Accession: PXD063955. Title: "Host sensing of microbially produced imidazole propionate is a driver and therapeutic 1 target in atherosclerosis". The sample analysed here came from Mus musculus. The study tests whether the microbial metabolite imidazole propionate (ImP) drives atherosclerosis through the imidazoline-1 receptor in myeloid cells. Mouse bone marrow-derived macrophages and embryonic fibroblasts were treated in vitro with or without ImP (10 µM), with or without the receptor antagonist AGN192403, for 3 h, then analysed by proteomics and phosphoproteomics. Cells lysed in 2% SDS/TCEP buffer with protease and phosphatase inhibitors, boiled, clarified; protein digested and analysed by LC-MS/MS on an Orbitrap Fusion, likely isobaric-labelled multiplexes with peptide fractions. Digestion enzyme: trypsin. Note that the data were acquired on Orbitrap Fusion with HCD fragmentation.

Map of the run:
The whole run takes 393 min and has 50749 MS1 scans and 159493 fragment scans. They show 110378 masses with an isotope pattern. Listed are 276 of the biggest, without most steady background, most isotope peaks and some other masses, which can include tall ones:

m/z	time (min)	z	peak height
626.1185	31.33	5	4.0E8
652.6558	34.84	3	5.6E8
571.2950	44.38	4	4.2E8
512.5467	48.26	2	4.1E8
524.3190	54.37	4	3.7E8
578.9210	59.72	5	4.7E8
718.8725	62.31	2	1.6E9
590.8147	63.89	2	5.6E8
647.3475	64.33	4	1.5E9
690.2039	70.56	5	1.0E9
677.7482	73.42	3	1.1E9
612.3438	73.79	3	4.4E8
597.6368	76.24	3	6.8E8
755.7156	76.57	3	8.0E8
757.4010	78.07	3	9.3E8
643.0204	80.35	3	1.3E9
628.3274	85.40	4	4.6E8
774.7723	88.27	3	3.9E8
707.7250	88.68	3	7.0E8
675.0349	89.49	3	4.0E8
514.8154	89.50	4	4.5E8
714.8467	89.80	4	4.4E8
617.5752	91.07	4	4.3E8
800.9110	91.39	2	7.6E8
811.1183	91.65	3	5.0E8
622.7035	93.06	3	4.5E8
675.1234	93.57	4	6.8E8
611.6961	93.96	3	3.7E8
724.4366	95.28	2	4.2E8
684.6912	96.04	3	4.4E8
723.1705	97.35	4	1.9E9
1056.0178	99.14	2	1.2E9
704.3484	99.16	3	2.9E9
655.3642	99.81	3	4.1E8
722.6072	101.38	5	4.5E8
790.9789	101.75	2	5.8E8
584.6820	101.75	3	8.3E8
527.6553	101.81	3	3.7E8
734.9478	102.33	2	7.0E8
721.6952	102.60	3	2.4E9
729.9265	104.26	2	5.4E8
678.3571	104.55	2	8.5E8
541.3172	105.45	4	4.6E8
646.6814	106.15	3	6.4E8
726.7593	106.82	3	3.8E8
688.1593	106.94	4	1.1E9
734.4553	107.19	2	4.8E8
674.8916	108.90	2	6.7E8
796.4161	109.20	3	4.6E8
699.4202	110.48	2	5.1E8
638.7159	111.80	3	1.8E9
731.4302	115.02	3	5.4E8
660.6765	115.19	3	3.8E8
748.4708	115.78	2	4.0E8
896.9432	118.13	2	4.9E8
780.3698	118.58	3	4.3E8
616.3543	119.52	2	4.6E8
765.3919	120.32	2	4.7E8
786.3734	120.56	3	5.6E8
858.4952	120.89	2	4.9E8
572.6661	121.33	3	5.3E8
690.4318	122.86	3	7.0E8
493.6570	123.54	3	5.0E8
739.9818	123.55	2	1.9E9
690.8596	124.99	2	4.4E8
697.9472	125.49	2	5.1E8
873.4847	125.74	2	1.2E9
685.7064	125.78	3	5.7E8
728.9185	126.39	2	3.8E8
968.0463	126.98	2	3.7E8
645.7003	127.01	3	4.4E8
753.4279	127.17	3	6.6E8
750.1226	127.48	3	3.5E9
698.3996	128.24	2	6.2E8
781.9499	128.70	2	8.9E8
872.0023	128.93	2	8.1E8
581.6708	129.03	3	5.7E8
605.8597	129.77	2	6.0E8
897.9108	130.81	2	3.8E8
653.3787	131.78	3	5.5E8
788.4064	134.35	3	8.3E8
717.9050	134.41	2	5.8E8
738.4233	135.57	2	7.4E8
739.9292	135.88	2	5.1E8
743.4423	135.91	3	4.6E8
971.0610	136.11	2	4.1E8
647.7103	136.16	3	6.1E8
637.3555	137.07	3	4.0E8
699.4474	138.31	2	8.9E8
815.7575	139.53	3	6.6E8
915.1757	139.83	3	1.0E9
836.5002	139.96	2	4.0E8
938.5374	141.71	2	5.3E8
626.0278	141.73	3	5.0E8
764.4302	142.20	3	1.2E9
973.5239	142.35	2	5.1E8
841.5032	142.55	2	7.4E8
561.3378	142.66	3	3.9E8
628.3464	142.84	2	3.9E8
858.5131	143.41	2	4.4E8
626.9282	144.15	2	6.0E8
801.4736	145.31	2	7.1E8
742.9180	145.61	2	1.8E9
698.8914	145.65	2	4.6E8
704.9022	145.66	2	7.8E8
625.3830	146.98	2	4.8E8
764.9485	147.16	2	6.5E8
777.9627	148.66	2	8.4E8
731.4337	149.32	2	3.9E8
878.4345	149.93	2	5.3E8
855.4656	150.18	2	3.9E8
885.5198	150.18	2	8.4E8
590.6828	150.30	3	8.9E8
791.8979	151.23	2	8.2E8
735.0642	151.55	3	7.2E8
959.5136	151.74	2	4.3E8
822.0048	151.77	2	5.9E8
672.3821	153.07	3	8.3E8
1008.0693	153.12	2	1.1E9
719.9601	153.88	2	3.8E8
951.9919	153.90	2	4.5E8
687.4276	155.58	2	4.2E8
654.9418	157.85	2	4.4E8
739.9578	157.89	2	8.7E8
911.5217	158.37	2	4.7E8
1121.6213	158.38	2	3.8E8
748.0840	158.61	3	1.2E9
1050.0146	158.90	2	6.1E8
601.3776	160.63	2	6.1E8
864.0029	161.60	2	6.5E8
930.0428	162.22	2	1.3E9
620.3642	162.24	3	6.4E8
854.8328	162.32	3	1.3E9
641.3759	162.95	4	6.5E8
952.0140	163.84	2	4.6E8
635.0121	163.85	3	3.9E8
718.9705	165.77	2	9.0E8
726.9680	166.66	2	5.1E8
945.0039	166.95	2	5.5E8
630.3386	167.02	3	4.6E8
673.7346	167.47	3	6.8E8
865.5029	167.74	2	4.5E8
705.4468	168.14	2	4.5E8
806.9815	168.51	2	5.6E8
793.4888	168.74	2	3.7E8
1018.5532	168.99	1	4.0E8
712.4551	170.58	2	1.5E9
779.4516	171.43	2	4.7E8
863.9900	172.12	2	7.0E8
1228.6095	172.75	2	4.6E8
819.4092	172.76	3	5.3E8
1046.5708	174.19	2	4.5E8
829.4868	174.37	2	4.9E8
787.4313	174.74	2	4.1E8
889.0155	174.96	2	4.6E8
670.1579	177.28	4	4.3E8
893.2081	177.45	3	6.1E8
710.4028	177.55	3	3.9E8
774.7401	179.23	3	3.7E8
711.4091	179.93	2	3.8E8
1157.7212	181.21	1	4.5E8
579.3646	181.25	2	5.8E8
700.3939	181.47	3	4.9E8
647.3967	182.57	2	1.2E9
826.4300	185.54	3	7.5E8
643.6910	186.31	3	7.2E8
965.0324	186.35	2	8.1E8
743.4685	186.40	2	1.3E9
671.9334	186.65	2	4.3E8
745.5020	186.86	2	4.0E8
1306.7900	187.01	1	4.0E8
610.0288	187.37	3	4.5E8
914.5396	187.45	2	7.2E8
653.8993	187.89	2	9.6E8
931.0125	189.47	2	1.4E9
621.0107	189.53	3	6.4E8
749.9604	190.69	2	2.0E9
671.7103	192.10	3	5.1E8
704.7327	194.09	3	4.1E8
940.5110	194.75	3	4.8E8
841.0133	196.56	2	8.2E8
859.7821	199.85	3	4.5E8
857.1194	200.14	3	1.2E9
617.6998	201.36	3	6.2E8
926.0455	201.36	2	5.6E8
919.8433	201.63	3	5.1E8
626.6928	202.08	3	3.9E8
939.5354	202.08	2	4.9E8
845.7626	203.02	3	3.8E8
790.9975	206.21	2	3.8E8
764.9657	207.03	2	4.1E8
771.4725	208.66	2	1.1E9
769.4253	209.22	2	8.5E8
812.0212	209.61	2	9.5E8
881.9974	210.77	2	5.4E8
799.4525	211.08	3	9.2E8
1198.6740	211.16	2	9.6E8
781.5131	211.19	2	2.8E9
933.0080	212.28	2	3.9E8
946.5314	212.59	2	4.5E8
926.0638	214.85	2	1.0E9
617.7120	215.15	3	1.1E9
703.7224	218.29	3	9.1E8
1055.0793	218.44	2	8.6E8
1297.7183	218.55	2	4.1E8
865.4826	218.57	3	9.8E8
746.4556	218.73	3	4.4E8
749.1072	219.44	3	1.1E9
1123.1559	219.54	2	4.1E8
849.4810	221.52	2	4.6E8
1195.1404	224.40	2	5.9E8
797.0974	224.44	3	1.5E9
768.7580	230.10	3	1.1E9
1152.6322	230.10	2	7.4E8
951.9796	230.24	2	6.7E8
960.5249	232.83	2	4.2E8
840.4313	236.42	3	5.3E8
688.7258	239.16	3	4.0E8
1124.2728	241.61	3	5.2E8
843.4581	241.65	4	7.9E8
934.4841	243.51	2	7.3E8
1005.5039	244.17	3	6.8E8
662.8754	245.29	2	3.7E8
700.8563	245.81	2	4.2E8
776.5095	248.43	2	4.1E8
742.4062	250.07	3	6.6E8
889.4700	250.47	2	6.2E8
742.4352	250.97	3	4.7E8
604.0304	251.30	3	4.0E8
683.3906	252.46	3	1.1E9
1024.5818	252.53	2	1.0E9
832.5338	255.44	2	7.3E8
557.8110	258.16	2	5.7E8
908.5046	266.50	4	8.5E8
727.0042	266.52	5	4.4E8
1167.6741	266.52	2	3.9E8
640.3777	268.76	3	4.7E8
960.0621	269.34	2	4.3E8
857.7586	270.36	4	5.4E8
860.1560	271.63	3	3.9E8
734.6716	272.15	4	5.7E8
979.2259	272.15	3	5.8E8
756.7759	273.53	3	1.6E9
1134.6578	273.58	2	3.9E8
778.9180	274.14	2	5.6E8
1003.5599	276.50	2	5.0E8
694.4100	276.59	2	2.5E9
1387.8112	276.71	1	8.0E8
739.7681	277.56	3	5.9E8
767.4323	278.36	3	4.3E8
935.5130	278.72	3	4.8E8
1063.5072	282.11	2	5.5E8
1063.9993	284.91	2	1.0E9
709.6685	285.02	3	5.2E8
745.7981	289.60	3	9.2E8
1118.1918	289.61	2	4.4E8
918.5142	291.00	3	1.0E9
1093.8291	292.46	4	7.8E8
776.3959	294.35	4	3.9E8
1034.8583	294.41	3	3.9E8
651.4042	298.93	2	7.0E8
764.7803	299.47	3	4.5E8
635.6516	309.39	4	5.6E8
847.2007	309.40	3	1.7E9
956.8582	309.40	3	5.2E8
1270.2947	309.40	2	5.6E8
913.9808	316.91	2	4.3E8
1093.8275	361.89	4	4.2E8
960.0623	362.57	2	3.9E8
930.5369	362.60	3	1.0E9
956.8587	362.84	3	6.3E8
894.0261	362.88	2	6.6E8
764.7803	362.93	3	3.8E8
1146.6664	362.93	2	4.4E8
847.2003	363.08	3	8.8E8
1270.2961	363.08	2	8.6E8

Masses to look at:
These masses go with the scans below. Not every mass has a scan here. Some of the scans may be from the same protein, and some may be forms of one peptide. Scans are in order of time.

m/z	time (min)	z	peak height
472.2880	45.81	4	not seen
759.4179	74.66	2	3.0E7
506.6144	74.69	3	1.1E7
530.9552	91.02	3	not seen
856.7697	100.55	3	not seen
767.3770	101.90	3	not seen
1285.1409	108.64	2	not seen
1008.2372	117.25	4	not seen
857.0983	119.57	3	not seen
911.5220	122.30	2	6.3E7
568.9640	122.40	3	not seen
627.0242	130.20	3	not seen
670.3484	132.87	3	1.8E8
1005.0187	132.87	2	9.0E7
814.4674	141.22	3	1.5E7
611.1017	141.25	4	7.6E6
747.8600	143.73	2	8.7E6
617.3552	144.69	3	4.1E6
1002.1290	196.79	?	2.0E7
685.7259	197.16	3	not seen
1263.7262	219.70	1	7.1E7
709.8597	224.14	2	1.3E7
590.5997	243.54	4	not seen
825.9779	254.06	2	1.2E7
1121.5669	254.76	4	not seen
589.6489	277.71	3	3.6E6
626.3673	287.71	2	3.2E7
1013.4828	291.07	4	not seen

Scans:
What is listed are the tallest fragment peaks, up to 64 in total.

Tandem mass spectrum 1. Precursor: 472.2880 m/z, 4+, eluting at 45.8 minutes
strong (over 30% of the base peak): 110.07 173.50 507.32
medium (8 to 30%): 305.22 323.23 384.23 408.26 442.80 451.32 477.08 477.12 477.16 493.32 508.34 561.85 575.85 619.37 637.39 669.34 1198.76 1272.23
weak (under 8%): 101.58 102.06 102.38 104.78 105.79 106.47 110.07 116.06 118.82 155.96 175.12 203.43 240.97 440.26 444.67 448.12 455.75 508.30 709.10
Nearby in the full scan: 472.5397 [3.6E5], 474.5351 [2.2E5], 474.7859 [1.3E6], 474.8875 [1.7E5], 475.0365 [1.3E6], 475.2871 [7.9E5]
ID: (+304.21)-FK(+304.21)EHVEGK(+304.21), probability 95%
Source protein: Puromycin-sensitive aminopeptidase (Npepps, Q11011)
What each peak is: 507.32 -> b_3(2+) | 110.07 -> immonium H | 442.80 -> b_2(2+) | 637.39 -> y_3 | 575.85 -> b_4(2+) | 508.34 -> y_2 | 451.32 -> y_1 | 305.22 -> tag ion | 384.23 -> b_4(3+) | 619.37 -> y_3-H2O | 102.06 -> immonium E

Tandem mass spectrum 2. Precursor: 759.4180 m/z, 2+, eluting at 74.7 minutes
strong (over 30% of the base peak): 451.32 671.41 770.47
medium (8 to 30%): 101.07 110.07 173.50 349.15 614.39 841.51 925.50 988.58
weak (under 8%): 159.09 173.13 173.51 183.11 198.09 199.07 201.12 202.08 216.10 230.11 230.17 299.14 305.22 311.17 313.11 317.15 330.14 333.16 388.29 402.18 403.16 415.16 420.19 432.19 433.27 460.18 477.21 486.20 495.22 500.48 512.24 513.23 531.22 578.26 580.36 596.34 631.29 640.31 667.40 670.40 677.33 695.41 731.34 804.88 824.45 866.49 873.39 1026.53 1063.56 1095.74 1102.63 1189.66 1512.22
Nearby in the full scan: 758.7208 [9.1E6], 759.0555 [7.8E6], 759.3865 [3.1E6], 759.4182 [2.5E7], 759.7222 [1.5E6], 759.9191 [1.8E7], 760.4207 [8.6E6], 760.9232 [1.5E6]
ID: VTQSNFAVGYK(+304.21), probability 99%
Source protein: Non-selective voltage-gated ion channel VDAC1 (Vdac1, Q60932)
What each peak is: 671.41 -> y_3 | 770.47 -> y_4 | 451.32 -> y_1 | 841.51 -> y_5 | 614.39 -> y_2 | 988.58 -> y_6 | 349.15 -> int SNF | 101.07 -> immonium Q | 183.11 -> b_2-H2O | 202.08 -> int SN | 311.17 -> b_3-H2O | 230.11 -> int TQ | 420.19 -> int SNFA | 198.09 -> int QS-H2O | 216.10 -> int QS | 305.22 -> tag ion | 1102.63 -> y_7 | 201.12 -> b_2 | 1189.66 -> y_8 | 513.23 -> b_5-NH3 | 333.16 -> int NFA | 330.14 -> int QSN | 299.14 -> int TQS-H2O | 677.33 -> b_6 | 477.21 -> int QSNF | 317.15 -> int TQS | 731.34 -> b_7-NH3 | 173.13 -> a_2 | 512.24 -> b_5-H2O

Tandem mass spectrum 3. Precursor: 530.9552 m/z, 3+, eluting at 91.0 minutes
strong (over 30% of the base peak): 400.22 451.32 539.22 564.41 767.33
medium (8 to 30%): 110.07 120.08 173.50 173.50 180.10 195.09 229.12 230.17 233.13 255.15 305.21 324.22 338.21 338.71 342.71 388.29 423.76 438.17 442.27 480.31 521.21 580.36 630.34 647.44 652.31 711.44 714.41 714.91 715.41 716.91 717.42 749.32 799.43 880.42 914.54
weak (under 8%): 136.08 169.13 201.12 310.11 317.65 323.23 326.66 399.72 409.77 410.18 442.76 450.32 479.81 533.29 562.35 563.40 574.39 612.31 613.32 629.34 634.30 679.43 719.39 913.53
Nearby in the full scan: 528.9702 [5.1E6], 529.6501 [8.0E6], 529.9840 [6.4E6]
ID: HGDGATLDIM(+15.99)LK(+304.21), probability 99%
Source protein: Puromycin-sensitive aminopeptidase (Npepps, Q11011)
What each peak is: 767.33 -> b_8 | 451.32 -> y_1 | 564.41 -> y_2 | 539.22 -> b_6 | 110.07 -> immonium H | 880.42 -> b_9 | 647.44 -> y_3-CH4SO | 438.17 -> b_5 | 521.21 -> b_6-H2O | 711.44 -> y_3 | 652.31 -> b_7 | 305.21 -> tag ion | 749.32 -> b_8-H2O | 229.12 -> int LD | 195.09 -> b_2 | 410.18 -> a_5 | 310.11 -> b_3 | 634.30 -> b_7-H2O | 317.65 -> b_7-H2O(2+) | 326.66 -> b_7(2+) | 201.12 -> int LD-CO

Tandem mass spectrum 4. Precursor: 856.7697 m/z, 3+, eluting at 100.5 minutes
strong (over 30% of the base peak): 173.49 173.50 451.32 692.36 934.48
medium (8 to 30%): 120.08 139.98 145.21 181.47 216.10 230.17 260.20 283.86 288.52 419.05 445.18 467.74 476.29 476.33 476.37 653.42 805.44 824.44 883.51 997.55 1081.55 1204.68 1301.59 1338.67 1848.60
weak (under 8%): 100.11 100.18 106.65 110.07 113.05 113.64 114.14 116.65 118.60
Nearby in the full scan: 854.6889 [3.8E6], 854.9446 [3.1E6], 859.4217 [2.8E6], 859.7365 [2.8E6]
ID: (+304.21)-SENGLEFTSSGSANTETTK(+304.21), probability 90%
Source protein: Non-selective voltage-gated ion channel VDAC1 (Vdac1, Q60932)
What each peak is: 934.48 -> b_6 | 451.32 -> y_1 | 692.36 -> b_4 | 1081.55 -> b_7 | 120.08 -> immonium F | 805.44 -> b_5 | 653.42 -> y_3 | 997.55 -> y_6 | 883.51 -> y_5 | 216.10 -> int GSA

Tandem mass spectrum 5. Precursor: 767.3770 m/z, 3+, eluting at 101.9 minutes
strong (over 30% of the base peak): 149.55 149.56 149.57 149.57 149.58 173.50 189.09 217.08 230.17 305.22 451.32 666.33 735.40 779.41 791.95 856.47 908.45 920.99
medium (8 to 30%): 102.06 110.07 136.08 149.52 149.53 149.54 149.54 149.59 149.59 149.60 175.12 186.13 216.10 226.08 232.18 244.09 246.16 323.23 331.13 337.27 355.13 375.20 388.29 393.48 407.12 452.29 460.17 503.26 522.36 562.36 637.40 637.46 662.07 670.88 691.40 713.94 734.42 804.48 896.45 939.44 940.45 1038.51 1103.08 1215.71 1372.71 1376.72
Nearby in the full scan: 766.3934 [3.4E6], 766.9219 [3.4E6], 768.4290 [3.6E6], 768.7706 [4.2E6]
ID: SENEEELEK(+304.21)ELYQEAR, probability 99%
Source protein: Metaxin-1 (Mtx1, P47802)
What each peak is: 735.40 -> y_9(2+) | 856.47 -> y_11(2+) | 666.33 -> y_5 | 920.99 -> y_12(2+) | 908.45 -> y_7 | 217.08 -> b_2 | 189.09 -> a_2 | 779.41 -> y_6 | 305.22 -> tag ion | 791.95 -> y_10(2+) | 246.16 -> y_2 | 670.88 -> y_8(2+) | 331.13 -> b_3 | 102.06 -> immonium E | 175.12 -> y_1 | 804.48 -> int ELEK(+304.21) | 503.26 -> y_4 | 691.40 -> int EK(+304.21)E | 136.08 -> immonium Y | 375.20 -> y_3 | 460.17 -> b_4

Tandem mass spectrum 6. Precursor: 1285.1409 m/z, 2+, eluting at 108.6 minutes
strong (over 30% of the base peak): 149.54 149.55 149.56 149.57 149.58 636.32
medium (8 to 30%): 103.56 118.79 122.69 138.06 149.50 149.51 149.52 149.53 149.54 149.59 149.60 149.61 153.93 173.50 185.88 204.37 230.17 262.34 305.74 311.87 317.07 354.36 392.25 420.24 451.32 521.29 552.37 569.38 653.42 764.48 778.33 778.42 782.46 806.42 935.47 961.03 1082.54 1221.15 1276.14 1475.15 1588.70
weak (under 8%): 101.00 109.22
Compared with scan 4, this peptide measures about 0.98 Da heavier. The peaks in common include scan 4's y_1 and y_3. Shifted by that mass: scan 4's b_5 to 806.42, b_6 to 935.47, b_7 to 1082.54.
ID: (+304.21)-SEN(+0.98)GLEFTSSGSANTETTK(+304.21), probability 99%
Source protein: Non-selective voltage-gated ion channel VDAC1 (Vdac1, Q60932)
What each peak is: 636.32 -> b_3 | 653.42 -> y_3 | 451.32 -> y_1 | 552.37 -> y_2 | 778.42 -> a_5 | 935.47 -> b_6 | 1082.54 -> b_7 | 782.46 -> y_4 | 1276.14 -> prec-H2O(2+) | 806.42 -> b_5 | 521.29 -> b_2 | 392.25 -> b_1

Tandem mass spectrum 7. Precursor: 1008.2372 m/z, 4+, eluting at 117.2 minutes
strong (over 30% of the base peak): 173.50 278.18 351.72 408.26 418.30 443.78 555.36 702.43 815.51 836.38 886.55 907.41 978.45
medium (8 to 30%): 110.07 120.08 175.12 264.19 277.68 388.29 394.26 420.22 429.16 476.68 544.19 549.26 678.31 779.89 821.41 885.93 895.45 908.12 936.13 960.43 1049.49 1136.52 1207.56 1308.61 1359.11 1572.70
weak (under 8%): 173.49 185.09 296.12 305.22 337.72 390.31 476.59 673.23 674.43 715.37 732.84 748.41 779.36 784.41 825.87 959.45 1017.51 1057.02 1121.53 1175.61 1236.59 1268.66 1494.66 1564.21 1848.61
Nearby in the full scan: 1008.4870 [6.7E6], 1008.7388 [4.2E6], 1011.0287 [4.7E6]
ID: (+304.21)-LHFLAPSEDDETEEK(+304.21)GEGETASAAAGTEEGTSR, probability 99%
Source protein: Prolyl 3-hydroxylase OGFOD1 (Ogfod1, Q3U0K8)
What each peak is: 351.72 -> b_3(2+) | 886.55 -> b_5 | 278.18 -> b_2(2+) | 555.36 -> b_2 | 408.26 -> b_4(2+) | 907.41 -> y_9 | 815.51 -> b_4 | 836.38 -> y_8 | 443.78 -> b_5(2+) | 978.45 -> y_10 | 418.30 -> b_1 | 702.43 -> b_3 | 1136.52 -> y_12 | 120.08 -> immonium F | 1049.49 -> y_11 | 1207.56 -> y_13 | 420.22 -> y_4 | 549.26 -> y_5 | 779.89 -> b_11(2+) | 110.07 -> immonium H | 1308.61 -> y_14 | 678.31 -> y_6 | 821.41 -> b_12-H2O(2+) | 544.19 -> int PSEDD | 1572.70 -> y_28(2+) | 429.16 -> int PSED | 175.12 -> y_1 | 885.93 -> b_13-H2O(2+) | 908.12 -> b_19(3+) | 1236.59 -> y_22(2+) | 185.09 -> int PS | 674.43 -> a_3 | 959.45 -> b_14(2+) | 715.37 -> b_10(2+) | 305.22 -> tag ion | 390.31 -> a_1 | 673.23 -> int PSEDDE | 1057.02 -> y_19(2+) | 1494.66 -> y_16 | 779.36 -> y_7 | 1175.61 -> b_15(2+)

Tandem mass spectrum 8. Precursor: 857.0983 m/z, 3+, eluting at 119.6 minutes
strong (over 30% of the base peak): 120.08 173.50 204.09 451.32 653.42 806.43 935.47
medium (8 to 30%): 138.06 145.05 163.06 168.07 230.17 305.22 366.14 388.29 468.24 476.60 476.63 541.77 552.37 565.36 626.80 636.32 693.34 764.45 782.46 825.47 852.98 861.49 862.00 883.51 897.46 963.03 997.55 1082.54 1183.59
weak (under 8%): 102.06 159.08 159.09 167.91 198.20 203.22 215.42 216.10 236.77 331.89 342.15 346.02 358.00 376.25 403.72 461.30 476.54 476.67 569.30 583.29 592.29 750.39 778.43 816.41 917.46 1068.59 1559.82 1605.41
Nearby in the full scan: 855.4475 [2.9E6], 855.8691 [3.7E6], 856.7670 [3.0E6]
The same neutral mass as scan 6, at another charge, but 11 min later. Shared peaks include scan 6's b_3, b_5, b_6, b_7, y_1, y_2, y_3 and y_4.
ID: (+304.21)-SEN(+0.98)GLEFTSSGSANTETTK(+304.21), probability 95%
Source protein: Non-selective voltage-gated ion channel VDAC1 (Vdac1, Q60932)
What each peak is: 935.47 -> b_6 | 451.32 -> y_1 | 653.42 -> y_3 | 120.08 -> immonium F | 806.43 -> b_5 | 552.37 -> y_2 | 1082.54 -> b_7 | 693.34 -> b_4 | 782.46 -> y_4 | 636.32 -> b_3 | 305.22 -> tag ion | 997.55 -> y_6 | 883.51 -> y_5 | 764.45 -> y_4-H2O | 1183.59 -> b_8 | 917.46 -> b_6-H2O | 1068.59 -> y_7 | 778.43 -> a_5 | 216.10 -> int NT | 102.06 -> immonium E | 159.08 -> int SA

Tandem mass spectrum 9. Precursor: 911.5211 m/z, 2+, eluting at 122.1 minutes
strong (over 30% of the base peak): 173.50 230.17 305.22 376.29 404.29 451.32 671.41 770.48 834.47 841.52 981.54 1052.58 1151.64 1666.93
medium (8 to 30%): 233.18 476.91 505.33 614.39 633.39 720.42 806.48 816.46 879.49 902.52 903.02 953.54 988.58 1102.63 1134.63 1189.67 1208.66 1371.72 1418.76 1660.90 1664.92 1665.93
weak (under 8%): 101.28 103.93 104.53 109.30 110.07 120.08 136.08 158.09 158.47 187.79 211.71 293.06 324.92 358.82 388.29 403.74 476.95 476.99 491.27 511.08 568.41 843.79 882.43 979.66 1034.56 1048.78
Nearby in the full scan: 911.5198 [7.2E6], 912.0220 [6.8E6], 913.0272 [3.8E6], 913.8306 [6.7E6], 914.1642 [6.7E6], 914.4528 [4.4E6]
Against scan 2, this peptide measures about 304.21 Da heavier. The peaks in common include that scan's y_1, y_2, y_3, y_4, y_5, y_6, y_7 and y_8. Shifted by that mass: scan 2's b_2 to 505.33, b_6 to 981.54.
ID: (+304.21)-VTQSNFAVGYK(+304.21), probability 99%
Source protein: Non-selective voltage-gated ion channel VDAC1 (Vdac1, Q60932)
What each peak is: 671.41 -> y_3 | 404.29 -> b_1 | 1052.58 -> b_7 | 451.32 -> y_1 | 1151.64 -> b_8 | 981.54 -> b_6 | 770.48 -> y_4 | 834.47 -> b_5 | 305.22 -> tag ion | 376.29 -> a_1 | 841.52 -> y_5 | 903.02 -> prec-NH3(2+) | 614.39 -> y_2 | 988.58 -> y_6 | 953.54 -> a_6 | 1418.76 -> y_10 | 633.39 -> b_3 | 505.33 -> b_2 | 1208.66 -> b_9 | 1371.72 -> b_10 | 1189.67 -> y_8 | 720.42 -> b_4 | 902.52 -> prec-H2O(2+) | 1134.63 -> b_8-NH3 | 816.46 -> b_5-H2O | 1102.63 -> y_7 | 1034.56 -> b_7-H2O | 136.08 -> immonium Y | 120.08 -> immonium F

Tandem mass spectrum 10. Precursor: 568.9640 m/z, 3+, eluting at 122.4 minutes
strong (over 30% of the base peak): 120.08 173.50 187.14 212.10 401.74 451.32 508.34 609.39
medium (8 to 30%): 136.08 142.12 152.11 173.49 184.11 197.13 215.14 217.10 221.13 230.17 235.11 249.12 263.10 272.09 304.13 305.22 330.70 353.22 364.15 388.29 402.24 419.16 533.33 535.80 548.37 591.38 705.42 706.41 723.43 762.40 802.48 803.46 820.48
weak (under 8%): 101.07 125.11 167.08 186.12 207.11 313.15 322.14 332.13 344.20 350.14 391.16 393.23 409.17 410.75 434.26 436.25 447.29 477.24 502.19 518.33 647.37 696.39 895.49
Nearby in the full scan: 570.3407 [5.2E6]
ID: LTFDSSFSPNTGK(+304.21), probability 99%
Source protein: Non-selective voltage-gated ion channel VDAC1 (Vdac1, Q60932)
What each peak is: 508.34 -> y_2 | 120.08 -> immonium F | 451.32 -> y_1 | 609.39 -> y_3 | 187.14 -> a_2 | 401.74 -> y_5-H2O(2+) | 212.10 -> int PN | 221.13 -> int TF-CO | 215.14 -> b_2 | 402.24 -> y_5-NH3(2+) | 802.48 -> y_5-H2O | 723.43 -> y_4 | 803.46 -> y_5-NH3 | 353.22 -> y_4-H2O(2+) | 706.41 -> y_4-NH3 | 235.11 -> int SF | 705.42 -> y_4-H2O | 305.22 -> tag ion | 263.10 -> int FD | 249.12 -> int TF | 820.48 -> y_5 | 304.13 -> int SSF-H2O | 184.11 -> int PN-CO | 197.13 -> b_2-H2O | 364.15 -> int TFD | 217.10 -> int SF-H2O | 591.38 -> y_3-H2O | 410.75 -> y_5(2+) | 313.15 -> int PNT | 477.24 -> b_4 | 409.17 -> int SSFS | 322.14 -> int SSF | 332.13 -> int FDS-H2O | 350.14 -> int FDS | 207.11 -> int SF-CO | 344.20 -> b_3-H2O

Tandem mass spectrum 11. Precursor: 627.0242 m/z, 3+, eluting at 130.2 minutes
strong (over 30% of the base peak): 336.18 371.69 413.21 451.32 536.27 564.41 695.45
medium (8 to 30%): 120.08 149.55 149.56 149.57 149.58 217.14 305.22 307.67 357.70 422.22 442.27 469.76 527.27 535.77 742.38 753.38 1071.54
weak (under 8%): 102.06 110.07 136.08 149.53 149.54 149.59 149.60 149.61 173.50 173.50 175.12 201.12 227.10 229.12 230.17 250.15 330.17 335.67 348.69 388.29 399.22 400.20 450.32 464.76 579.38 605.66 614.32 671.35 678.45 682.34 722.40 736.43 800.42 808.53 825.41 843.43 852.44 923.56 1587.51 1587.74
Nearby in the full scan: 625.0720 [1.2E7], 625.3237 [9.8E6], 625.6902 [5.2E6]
ID: (+304.21)-HGDGATLDIMLK(+304.21), probability 99%
Source protein: Puromycin-sensitive aminopeptidase (Npepps, Q11011)
What each peak is: 536.27 -> b_8(2+) | 413.21 -> b_6-H2O(2+) | 451.32 -> y_1 | 564.41 -> y_2 | 336.18 -> b_4(2+) | 371.69 -> b_5(2+) | 695.45 -> y_3 | 422.22 -> b_6(2+) | 527.27 -> b_8-H2O(2+) | 1071.54 -> b_8 | 742.38 -> b_5 | 307.67 -> b_3(2+) | 305.22 -> tag ion | 442.27 -> b_1 | 469.76 -> b_7-H2O(2+) | 808.53 -> y_4 | 923.56 -> y_5 | 825.41 -> b_6-H2O | 110.07 -> immonium H | 330.17 -> int TLD | 671.35 -> b_4 | 201.12 -> int LD-CO | 843.43 -> b_6 | 250.15 -> b_2(2+) | 229.12 -> int LD | 614.32 -> b_3

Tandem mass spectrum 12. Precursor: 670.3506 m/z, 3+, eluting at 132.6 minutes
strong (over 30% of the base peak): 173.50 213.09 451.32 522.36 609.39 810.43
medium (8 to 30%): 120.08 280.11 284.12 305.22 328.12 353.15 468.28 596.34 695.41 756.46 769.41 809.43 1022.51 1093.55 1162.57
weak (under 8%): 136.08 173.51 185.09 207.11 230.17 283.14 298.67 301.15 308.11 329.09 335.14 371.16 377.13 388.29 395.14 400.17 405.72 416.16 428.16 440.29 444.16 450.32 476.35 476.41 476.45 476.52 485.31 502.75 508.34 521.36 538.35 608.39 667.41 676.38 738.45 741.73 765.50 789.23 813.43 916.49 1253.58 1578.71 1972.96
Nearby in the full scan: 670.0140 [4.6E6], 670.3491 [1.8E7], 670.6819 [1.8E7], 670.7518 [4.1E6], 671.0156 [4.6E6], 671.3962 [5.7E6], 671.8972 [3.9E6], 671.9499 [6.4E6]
ID: (+304.21)-YQVDPDAC(+57.02)FSAK(+304.21), probability 99%
Source protein: Non-selective voltage-gated ion channel VDAC1 (Vdac1, Q60932)
What each peak is: 810.43 -> b_4 | 609.39 -> y_3 | 451.32 -> y_1 | 213.09 -> int DP | 522.36 -> y_2 | 596.34 -> b_2 | 120.08 -> immonium F | 1093.55 -> b_7 | 756.46 -> y_4 | 284.12 -> int PDA | 695.41 -> b_3 | 468.28 -> b_1 | 1022.51 -> b_6 | 328.12 -> int DPD | 280.11 -> int C(+57.02)F-CO | 305.22 -> tag ion | 916.49 -> y_5 | 1253.58 -> b_8 | 395.14 -> int C(+57.02)FS | 185.09 -> int DP-CO | 444.16 -> int PDAC(+57.02) | 377.13 -> int C(+57.02)FS-H2O | 440.29 -> a_1 | 308.11 -> int C(+57.02)F | 667.41 -> a_3 | 136.08 -> immonium Y | 738.45 -> y_4-H2O

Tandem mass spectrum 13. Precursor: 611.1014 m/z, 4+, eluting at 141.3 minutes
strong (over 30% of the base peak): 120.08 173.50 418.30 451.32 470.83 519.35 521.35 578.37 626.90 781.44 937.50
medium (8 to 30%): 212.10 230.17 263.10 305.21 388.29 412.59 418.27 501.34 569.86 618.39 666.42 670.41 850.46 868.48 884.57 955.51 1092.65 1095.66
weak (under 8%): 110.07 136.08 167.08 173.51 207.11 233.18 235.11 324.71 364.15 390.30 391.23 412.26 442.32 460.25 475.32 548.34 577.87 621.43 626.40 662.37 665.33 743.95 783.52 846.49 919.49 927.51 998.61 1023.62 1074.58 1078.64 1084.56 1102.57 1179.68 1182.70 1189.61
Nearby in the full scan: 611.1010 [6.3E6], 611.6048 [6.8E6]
ID: (+304.21)-LTFDSSFSPNTGK(+304.21)K(+304.21), probability 99%
Source protein: Non-selective voltage-gated ion channel VDAC1 (Vdac1, Q60932)
What each peak is: 120.08 -> immonium F | 626.90 -> y_6(2+) | 937.50 -> b_6-H2O | 781.44 -> b_4 | 519.35 -> b_2 | 451.32 -> y_1 | 418.30 -> b_1 | 470.83 -> y_3(2+) | 521.35 -> y_4(2+) | 578.37 -> y_5(2+) | 955.51 -> b_6 | 670.41 -> y_7(2+) | 666.42 -> b_3 | 305.21 -> tag ion | 868.48 -> b_5 | 850.46 -> b_5-H2O | 212.10 -> int PN | 501.34 -> b_2-H2O | 618.39 -> y_6-NH3(2+) | 569.86 -> y_5-NH3(2+) | 263.10 -> int FD | 418.27 -> y_6(3+) | 390.30 -> a_1 | 207.11 -> int SF-CO | 235.11 -> int SF | 1084.56 -> b_7-H2O | 1074.58 -> a_7 | 442.32 -> y_2(2+) | 364.15 -> int TFD | 927.51 -> a_6 | 743.95 -> y_8(2+) | 1102.57 -> b_7 | 1189.61 -> b_8

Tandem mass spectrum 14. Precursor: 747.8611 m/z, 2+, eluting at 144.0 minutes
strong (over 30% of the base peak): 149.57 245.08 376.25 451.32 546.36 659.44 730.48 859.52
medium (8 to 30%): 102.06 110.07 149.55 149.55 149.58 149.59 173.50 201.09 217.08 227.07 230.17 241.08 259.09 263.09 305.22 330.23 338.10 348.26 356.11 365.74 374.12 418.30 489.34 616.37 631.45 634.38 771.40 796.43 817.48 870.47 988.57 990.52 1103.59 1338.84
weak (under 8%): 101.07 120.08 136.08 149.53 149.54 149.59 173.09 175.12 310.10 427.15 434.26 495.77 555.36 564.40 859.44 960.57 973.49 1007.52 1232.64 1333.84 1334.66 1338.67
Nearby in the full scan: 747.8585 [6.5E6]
ID: (+304.21)-ALGLAEEDEED, probability 99%
Source protein: Metaxin-1 (Mtx1, P47802)
What each peak is: 659.44 -> b_4 | 245.08 -> y_2-H2O | 546.36 -> b_3 | 730.48 -> b_5 | 376.25 -> b_1 | 859.52 -> b_6 | 489.34 -> b_2 | 241.08 -> int EE-H2O | 102.06 -> immonium E | 631.45 -> a_4 | 1103.59 -> b_8 | 305.22 -> tag ion | 374.12 -> y_3-H2O | 201.09 -> int AE | 988.57 -> b_7 | 259.09 -> int EE | 348.26 -> a_1 | 263.09 -> y_2 | 1232.64 -> b_9 | 173.09 -> int AE-CO | 960.57 -> a_7

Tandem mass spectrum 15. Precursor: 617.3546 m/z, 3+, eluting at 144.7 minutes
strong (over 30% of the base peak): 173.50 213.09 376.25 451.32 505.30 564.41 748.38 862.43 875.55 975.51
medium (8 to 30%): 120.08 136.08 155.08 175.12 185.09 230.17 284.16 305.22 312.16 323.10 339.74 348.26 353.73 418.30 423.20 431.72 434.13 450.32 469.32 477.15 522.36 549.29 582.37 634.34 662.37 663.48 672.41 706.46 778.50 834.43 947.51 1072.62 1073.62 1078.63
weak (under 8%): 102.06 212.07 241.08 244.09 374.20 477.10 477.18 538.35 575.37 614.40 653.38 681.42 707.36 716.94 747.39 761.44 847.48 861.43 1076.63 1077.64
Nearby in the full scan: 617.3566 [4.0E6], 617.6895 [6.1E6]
ID: (+304.21)-AEENNLPDVLK(+304.21), probability 99%
Source protein: Prolyl 3-hydroxylase OGFOD1 (Ogfod1, Q3U0K8)
What each peak is: 451.32 -> y_1 | 862.43 -> b_5 | 875.55 -> y_5 | 748.38 -> b_4 | 564.41 -> y_2 | 213.09 -> int PD | 505.30 -> b_2 | 376.25 -> b_1 | 975.51 -> b_6 | 663.48 -> y_3 | 312.16 -> int PDV | 634.34 -> b_3 | 834.43 -> a_5 | 305.22 -> tag ion | 185.09 -> int PD-CO | 778.50 -> y_4 | 947.51 -> a_6 | 348.26 -> a_1 | 244.09 -> int EN | 102.06 -> immonium E

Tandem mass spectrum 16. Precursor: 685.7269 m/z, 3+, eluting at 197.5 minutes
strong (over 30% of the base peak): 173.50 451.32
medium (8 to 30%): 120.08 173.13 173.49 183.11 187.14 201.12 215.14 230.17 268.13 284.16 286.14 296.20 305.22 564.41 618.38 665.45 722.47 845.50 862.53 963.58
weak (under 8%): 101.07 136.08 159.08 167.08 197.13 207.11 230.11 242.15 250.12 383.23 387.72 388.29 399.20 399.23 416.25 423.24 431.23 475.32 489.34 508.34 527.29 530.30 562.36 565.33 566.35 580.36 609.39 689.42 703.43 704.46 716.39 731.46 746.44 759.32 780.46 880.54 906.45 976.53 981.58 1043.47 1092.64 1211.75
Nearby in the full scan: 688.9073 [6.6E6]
ID: VTLSFPSTLQTGTGTLK(+304.21), probability 90%
Source protein: Puromycin-sensitive aminopeptidase (Npepps, Q11011)
What each peak is: 451.32 -> y_1 | 564.41 -> y_2 | 201.12 -> b_2 | 120.08 -> immonium F | 722.47 -> y_4 | 187.14 -> int TL-CO | 183.11 -> b_2-H2O | 173.13 -> a_2 | 268.13 -> int PST-H2O | 296.20 -> b_3-H2O | 665.45 -> y_3 | 963.58 -> y_7-H2O | 862.53 -> y_6-H2O | 305.22 -> tag ion | 286.14 -> int PST | 215.14 -> int TL | 383.23 -> b_4-H2O | 527.29 -> int PSTLQ | 981.58 -> y_7 | 101.07 -> immonium Q | 880.54 -> y_6 | 242.15 -> int LQ | 399.23 -> int PSTL | 197.13 -> int TL-H2O | 704.46 -> y_4-H2O | 159.08 -> int TG | 230.11 -> int QT | 530.30 -> b_5-H2O

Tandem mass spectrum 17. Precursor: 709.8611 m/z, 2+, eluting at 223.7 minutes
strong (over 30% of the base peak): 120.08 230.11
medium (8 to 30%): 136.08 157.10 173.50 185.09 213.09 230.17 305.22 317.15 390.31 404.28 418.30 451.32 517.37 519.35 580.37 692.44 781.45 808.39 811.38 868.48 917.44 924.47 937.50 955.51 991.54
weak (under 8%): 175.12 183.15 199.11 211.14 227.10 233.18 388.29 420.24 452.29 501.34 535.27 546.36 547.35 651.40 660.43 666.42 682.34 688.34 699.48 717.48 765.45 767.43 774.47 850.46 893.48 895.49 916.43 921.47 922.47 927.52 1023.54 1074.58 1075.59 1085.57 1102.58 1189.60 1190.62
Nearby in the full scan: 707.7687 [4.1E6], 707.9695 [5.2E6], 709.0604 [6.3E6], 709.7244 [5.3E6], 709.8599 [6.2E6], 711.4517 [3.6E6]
Against scan 13, the neutral mass is about 1022.67 Da lighter. The peaks in common include that scan's b_1, b_2, b_3, b_4, b_5, b_6, b_7 and b_8.
ID: (+304.21)-LTFDSSFSPN, probability 99%
Source protein: Non-selective voltage-gated ion channel VDAC1 (Vdac1, Q60932)
What each peak is: 230.11 -> y_2 | 120.08 -> immonium F | 418.30 -> b_1 | 781.45 -> b_4 | 213.09 -> y_2-NH3 | 937.50 -> b_6-H2O | 519.35 -> b_2 | 305.22 -> tag ion | 955.51 -> b_6 | 185.09 -> int SP | 868.48 -> b_5 | 157.10 -> int SP-CO | 317.15 -> y_3 | 390.31 -> a_1 | 666.42 -> b_3 | 1102.58 -> b_7 | 927.52 -> a_6 | 850.46 -> b_5-H2O | 1074.58 -> a_7 | 1189.60 -> b_8 | 501.34 -> b_2-H2O

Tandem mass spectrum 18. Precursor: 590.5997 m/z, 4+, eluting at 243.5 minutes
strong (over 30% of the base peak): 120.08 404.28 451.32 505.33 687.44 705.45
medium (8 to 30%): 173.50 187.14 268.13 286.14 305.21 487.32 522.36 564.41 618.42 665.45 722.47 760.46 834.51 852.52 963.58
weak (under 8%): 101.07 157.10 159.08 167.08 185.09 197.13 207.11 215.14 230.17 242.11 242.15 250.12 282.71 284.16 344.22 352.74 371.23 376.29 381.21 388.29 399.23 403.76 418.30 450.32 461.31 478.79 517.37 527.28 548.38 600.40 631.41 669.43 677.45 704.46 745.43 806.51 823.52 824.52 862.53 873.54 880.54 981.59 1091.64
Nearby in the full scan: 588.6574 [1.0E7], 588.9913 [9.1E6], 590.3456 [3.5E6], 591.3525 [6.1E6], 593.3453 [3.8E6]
Compared with scan 16, this peptide measures about 304.21 Da heavier. Shared peaks include that scan's y_1, y_2, y_3, y_4, y_6 and y_7. Shifted by that mass: scan 16's b_2 to 505.33.
ID: (+304.21)-VTLSFPSTLQTGTGTLK(+304.21), probability 99%
Source protein: Puromycin-sensitive aminopeptidase (Npepps, Q11011)
What each peak is: 451.32 -> y_1 | 120.08 -> immonium F | 687.44 -> b_4-H2O | 705.45 -> b_4 | 404.28 -> b_1 | 505.33 -> b_2 | 618.42 -> b_3 | 564.41 -> y_2 | 852.52 -> b_5 | 268.13 -> int PST-H2O | 834.51 -> b_5-H2O | 722.47 -> y_4 | 286.14 -> int PST | 187.14 -> int TL-CO | 305.21 -> tag ion | 665.45 -> y_3 | 963.58 -> y_7-H2O | 487.32 -> b_2-H2O | 824.52 -> a_5 | 862.53 -> y_6-H2O | 185.09 -> int PS | 167.08 -> int PS-H2O | 704.46 -> y_4-H2O | 880.54 -> y_6 | 981.59 -> y_7 | 376.29 -> a_1 | 527.28 -> int PSTLQ | 677.45 -> a_4 | 282.71 -> y_2(2+) | 159.08 -> int TG | 242.15 -> int LQ | 600.40 -> b_3-H2O | 823.52 -> y_5 | 399.23 -> int PSTL | 745.43 -> y_12-H2O(2+) | 157.10 -> int PS-CO | 352.74 -> y_4-H2O(2+) | 197.13 -> int TL-H2O | 101.07 -> immonium Q | 1091.64 -> y_8-H2O | 215.14 -> int TL

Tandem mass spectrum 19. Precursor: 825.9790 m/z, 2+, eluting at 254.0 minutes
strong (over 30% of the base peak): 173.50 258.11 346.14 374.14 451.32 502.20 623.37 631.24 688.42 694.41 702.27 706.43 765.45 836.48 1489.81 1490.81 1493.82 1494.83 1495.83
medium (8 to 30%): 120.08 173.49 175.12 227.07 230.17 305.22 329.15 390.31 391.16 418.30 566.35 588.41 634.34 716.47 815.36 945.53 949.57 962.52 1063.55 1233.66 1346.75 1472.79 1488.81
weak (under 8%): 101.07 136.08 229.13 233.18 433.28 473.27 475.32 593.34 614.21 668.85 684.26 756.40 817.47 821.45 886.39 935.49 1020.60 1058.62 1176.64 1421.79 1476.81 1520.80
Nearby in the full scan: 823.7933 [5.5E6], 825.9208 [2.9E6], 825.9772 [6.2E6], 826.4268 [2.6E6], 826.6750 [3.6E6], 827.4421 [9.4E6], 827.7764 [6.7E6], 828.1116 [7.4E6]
ID: (+304.21)-LGLQNDLFSLAR, probability 99%
Source protein: Puromycin-sensitive aminopeptidase (Npepps, Q11011)
What each peak is: 706.43 -> y_6 | 688.42 -> y_6-H2O | 418.30 -> b_1 | 1233.66 -> y_11 | 945.53 -> b_6 | 175.12 -> y_1 | 305.22 -> tag ion | 120.08 -> immonium F | 1063.55 -> y_9 | 716.47 -> b_4 | 588.41 -> b_3 | 390.31 -> a_1 | 1058.62 -> b_7 | 817.47 -> prec-NH3(2+) | 475.32 -> b_2 | 821.45 -> y_7 | 229.13 -> y_2-NH3 | 101.07 -> immonium Q | 935.49 -> y_8 | 593.34 -> y_5 | 1176.64 -> y_10

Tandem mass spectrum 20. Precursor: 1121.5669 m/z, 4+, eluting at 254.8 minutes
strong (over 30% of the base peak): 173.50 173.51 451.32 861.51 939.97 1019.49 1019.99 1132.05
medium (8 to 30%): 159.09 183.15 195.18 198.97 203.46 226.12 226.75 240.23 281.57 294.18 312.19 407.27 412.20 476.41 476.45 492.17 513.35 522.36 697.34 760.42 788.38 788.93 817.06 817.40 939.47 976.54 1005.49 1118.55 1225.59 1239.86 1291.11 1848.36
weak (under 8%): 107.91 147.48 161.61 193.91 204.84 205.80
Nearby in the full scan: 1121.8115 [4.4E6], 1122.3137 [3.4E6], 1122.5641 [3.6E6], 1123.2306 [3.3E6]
ID: (+304.21)-K(+304.21)FC(+57.02)ASGPYGGEDC(+57.02)PQWMVPITISTSEDPNQAK(+304.21), probability 90%
Source protein: Puromycin-sensitive aminopeptidase (Npepps, Q11011)
What each peak is: 1019.99 -> b_13(2+) 13C | 861.51 -> y_5 | 1019.49 -> b_13(2+) | 1132.05 -> b_15(2+) | 451.32 -> y_1 | 939.97 -> b_12(2+) 13C | 760.42 -> b_8(2+) | 788.93 -> b_9(2+) | 312.19 -> int PIT | 159.09 -> immonium W | 294.18 -> int PIT-H2O | 939.47 -> b_12(2+) | 522.36 -> y_2 | 976.54 -> y_6 | 412.20 -> int PQW

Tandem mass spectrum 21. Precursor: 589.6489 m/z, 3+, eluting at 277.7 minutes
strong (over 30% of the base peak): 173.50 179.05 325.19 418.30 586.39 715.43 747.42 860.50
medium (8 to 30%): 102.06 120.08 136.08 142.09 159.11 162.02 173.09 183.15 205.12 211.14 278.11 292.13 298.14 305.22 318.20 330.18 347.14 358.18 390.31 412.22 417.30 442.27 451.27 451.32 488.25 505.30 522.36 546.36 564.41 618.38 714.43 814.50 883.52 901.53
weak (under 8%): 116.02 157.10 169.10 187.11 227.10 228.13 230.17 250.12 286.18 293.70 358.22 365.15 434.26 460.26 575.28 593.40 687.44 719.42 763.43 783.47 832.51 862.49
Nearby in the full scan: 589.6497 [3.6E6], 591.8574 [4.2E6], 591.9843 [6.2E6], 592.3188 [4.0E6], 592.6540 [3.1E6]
ID: (+304.21)-LPAEVSPINYSLC(+57.02), probability 99%
Source protein: Puromycin-sensitive aminopeptidase (Npepps, Q11011)
What each peak is: 418.30 -> b_1 | 715.43 -> b_4 | 179.05 -> y_1 | 586.39 -> b_3 | 325.19 -> int PIN | 901.53 -> b_6 | 814.50 -> b_5 | 390.31 -> a_1 | 136.08 -> immonium Y | 292.13 -> y_2 | 883.52 -> b_6-H2O | 347.14 -> int NYS-H2O | 305.22 -> tag ion | 102.06 -> immonium E | 298.14 -> int PAE | 488.25 -> int PINY | 412.22 -> int SPIN | 575.28 -> int PINYS | 365.15 -> int NYS | 687.44 -> a_4

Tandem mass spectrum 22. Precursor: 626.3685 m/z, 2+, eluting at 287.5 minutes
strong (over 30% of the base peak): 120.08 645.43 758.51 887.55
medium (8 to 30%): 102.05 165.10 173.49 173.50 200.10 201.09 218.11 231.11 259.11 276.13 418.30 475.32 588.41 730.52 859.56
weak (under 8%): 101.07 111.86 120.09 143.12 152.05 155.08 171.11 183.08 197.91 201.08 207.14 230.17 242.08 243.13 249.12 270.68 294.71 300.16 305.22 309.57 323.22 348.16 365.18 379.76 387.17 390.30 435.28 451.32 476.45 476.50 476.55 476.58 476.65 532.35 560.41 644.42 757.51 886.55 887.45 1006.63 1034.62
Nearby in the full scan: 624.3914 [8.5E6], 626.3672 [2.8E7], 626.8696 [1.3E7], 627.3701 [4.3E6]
ID: (+304.21)-LGLGLEFQA, probability 99%
Source protein: Non-selective voltage-gated ion channel VDAC1 (Vdac1, Q60932)
What each peak is: 645.43 -> b_4 | 887.55 -> b_6 | 120.08 -> immonium F | 758.51 -> b_5 | 588.41 -> b_3 | 200.10 -> y_2-H2O | 201.09 -> y_2-NH3 | 418.30 -> b_1 | 475.32 -> b_2 | 276.13 -> int FQ | 730.52 -> a_5 | 859.56 -> a_6 | 102.05 -> immonium E | 218.11 -> y_2 | 560.41 -> a_3 | 101.07 -> immonium Q | 1034.62 -> b_7 | 390.30 -> a_1 | 1006.63 -> a_7 | 348.16 -> y_3-NH3 | 305.22 -> tag ion | 143.12 -> int GL-CO | 171.11 -> int GL | 300.16 -> int GLE | 365.18 -> y_3 | 243.13 -> int LE

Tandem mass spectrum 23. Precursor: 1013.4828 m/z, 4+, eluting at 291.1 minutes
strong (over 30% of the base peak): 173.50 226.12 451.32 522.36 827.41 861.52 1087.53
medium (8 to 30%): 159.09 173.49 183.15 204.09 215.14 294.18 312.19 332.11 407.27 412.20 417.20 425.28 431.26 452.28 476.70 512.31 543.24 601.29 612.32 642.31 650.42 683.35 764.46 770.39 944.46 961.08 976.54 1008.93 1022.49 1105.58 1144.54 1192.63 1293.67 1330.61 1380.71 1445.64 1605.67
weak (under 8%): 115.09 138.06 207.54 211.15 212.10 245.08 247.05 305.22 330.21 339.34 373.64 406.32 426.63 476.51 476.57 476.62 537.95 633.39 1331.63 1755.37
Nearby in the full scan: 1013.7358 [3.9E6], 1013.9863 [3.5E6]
Against scan 20, this peptide measures about 432.34 Da lighter. Shared peaks include that scan's y_1, y_2, y_5 and y_6.
ID: (+304.21)-FC(+57.02)ASGPYGGEDC(+57.02)PQWMVPITISTSEDPNQAK(+304.21), probability 99%
Source protein: Puromycin-sensitive aminopeptidase (Npepps, Q11011)
What each peak is: 861.52 -> y_5 | 451.32 -> y_1 | 522.36 -> y_2 | 827.41 -> b_5 | 1087.53 -> b_7 | 226.12 -> int PQ | 770.39 -> b_4 | 683.35 -> b_3 | 312.19 -> int PIT | 1605.67 -> b_12 | 1445.64 -> b_11 | 159.09 -> immonium W | 294.18 -> int PIT-H2O | 431.26 -> y_5(2+) | 1380.71 -> y_10 | 412.20 -> int PQW | 452.28 -> b_1 | 976.54 -> y_6 | 1192.63 -> y_8 | 183.15 -> int PI-CO | 650.42 -> y_3 | 642.31 -> int PQWMV | 1144.54 -> b_8 | 612.32 -> b_2 | 543.24 -> int PQWM | 425.28 -> int PITI | 1293.67 -> y_9 | 215.14 -> int IT | 1330.61 -> b_10 | 1105.58 -> y_7 | 512.31 -> int PITIS | 764.46 -> y_4 | 332.11 -> int SED | 417.20 -> int WMV | 212.10 -> int PN | 305.22 -> tag ion | 633.39 -> y_3-NH3 | 245.08 -> int ED | 211.15 -> int PI

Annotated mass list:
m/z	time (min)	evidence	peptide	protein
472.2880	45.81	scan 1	(+304.21)-FK(+304.21)EHVEGK(+304.21)	Npepps
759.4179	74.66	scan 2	VTQSNFAVGYK(+304.21)	Vdac1
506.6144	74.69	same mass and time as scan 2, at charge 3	VTQSNFAVGYK(+304.21)	Vdac1
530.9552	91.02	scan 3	HGDGATLDIM(+15.99)LK(+304.21)	Npepps
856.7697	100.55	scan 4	(+304.21)-SENGLEFTSSGSANTETTK(+304.21)	Vdac1
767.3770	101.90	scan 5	SENEEELEK(+304.21)ELYQEAR	Mtx1
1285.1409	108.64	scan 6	(+304.21)-SEN(+0.98)GLEFTSSGSANTETTK(+304.21)	Vdac1
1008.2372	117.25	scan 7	(+304.21)-LHFLAPSEDDETEEK(+304.21)GEGETASAAAGTEEGTSR	Ogfod1
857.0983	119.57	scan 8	(+304.21)-SEN(+0.98)GLEFTSSGSANTETTK(+304.21)	Vdac1
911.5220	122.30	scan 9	(+304.21)-VTQSNFAVGYK(+304.21)	Vdac1
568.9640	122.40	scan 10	LTFDSSFSPNTGK(+304.21)	Vdac1
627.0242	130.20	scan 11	(+304.21)-HGDGATLDIMLK(+304.21)	Npepps
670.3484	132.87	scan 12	(+304.21)-YQVDPDAC(+57.02)FSAK(+304.21)	Vdac1
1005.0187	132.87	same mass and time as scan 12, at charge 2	(+304.21)-YQVDPDAC(+57.02)FSAK(+304.21)	Vdac1
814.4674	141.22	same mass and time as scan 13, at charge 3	(+304.21)-LTFDSSFSPNTGK(+304.21)K(+304.21)	Vdac1
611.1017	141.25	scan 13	(+304.21)-LTFDSSFSPNTGK(+304.21)K(+304.21)	Vdac1
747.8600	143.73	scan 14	(+304.21)-ALGLAEEDEED	Mtx1
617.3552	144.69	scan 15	(+304.21)-AEENNLPDVLK(+304.21)	Ogfod1
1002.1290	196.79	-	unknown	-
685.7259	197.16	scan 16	VTLSFPSTLQTGTGTLK(+304.21)	Npepps
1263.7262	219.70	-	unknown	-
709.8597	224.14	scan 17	(+304.21)-LTFDSSFSPN	Vdac1
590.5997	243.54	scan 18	(+304.21)-VTLSFPSTLQTGTGTLK(+304.21)	Npepps
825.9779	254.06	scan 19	(+304.21)-LGLQNDLFSLAR	Npepps
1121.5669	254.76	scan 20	(+304.21)-K(+304.21)FC(+57.02)ASGPYGGEDC(+57.02)PQWMVPITISTSEDPNQAK(+304.21)	Npepps
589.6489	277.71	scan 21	(+304.21)-LPAEVSPINYSLC(+57.02)	Npepps
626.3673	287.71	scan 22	(+304.21)-LGLGLEFQA	Vdac1
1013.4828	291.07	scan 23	(+304.21)-FC(+57.02)ASGPYGGEDC(+57.02)PQWMVPITISTSEDPNQAK(+304.21)	Npepps

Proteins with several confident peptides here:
- Scans 1, 3, 11, 16, 18, 19, 20, 21 and 23: 7 peptides of Puromycin-sensitive aminopeptidase (Npepps, Q11011). These scans cover residues 55-67, 130-146, 526-557, 617-628, 730-737 and 755-766 of its 920 residues.
- Scans 2, 4, 6, 8, 9, 10, 12, 13, 17 and 22: 7 peptides of Non-selective voltage-gated ion channel VDAC1 (Vdac1, Q60932). These scans cover residues 48-66, 110-123, 177-187, 238-249 and 288-296 of its 296 residues.
- Scans 5 and 14: 2 peptides of Metaxin-1 (Mtx1, P47802). These scans cover residues 160-175 and 307-317 of its 317 residues.
- Scans 7 and 15: 2 peptides of Prolyl 3-hydroxylase OGFOD1 (Ogfod1, Q3U0K8). These scans cover residues 332-342 and 365-397 of its 545 residues.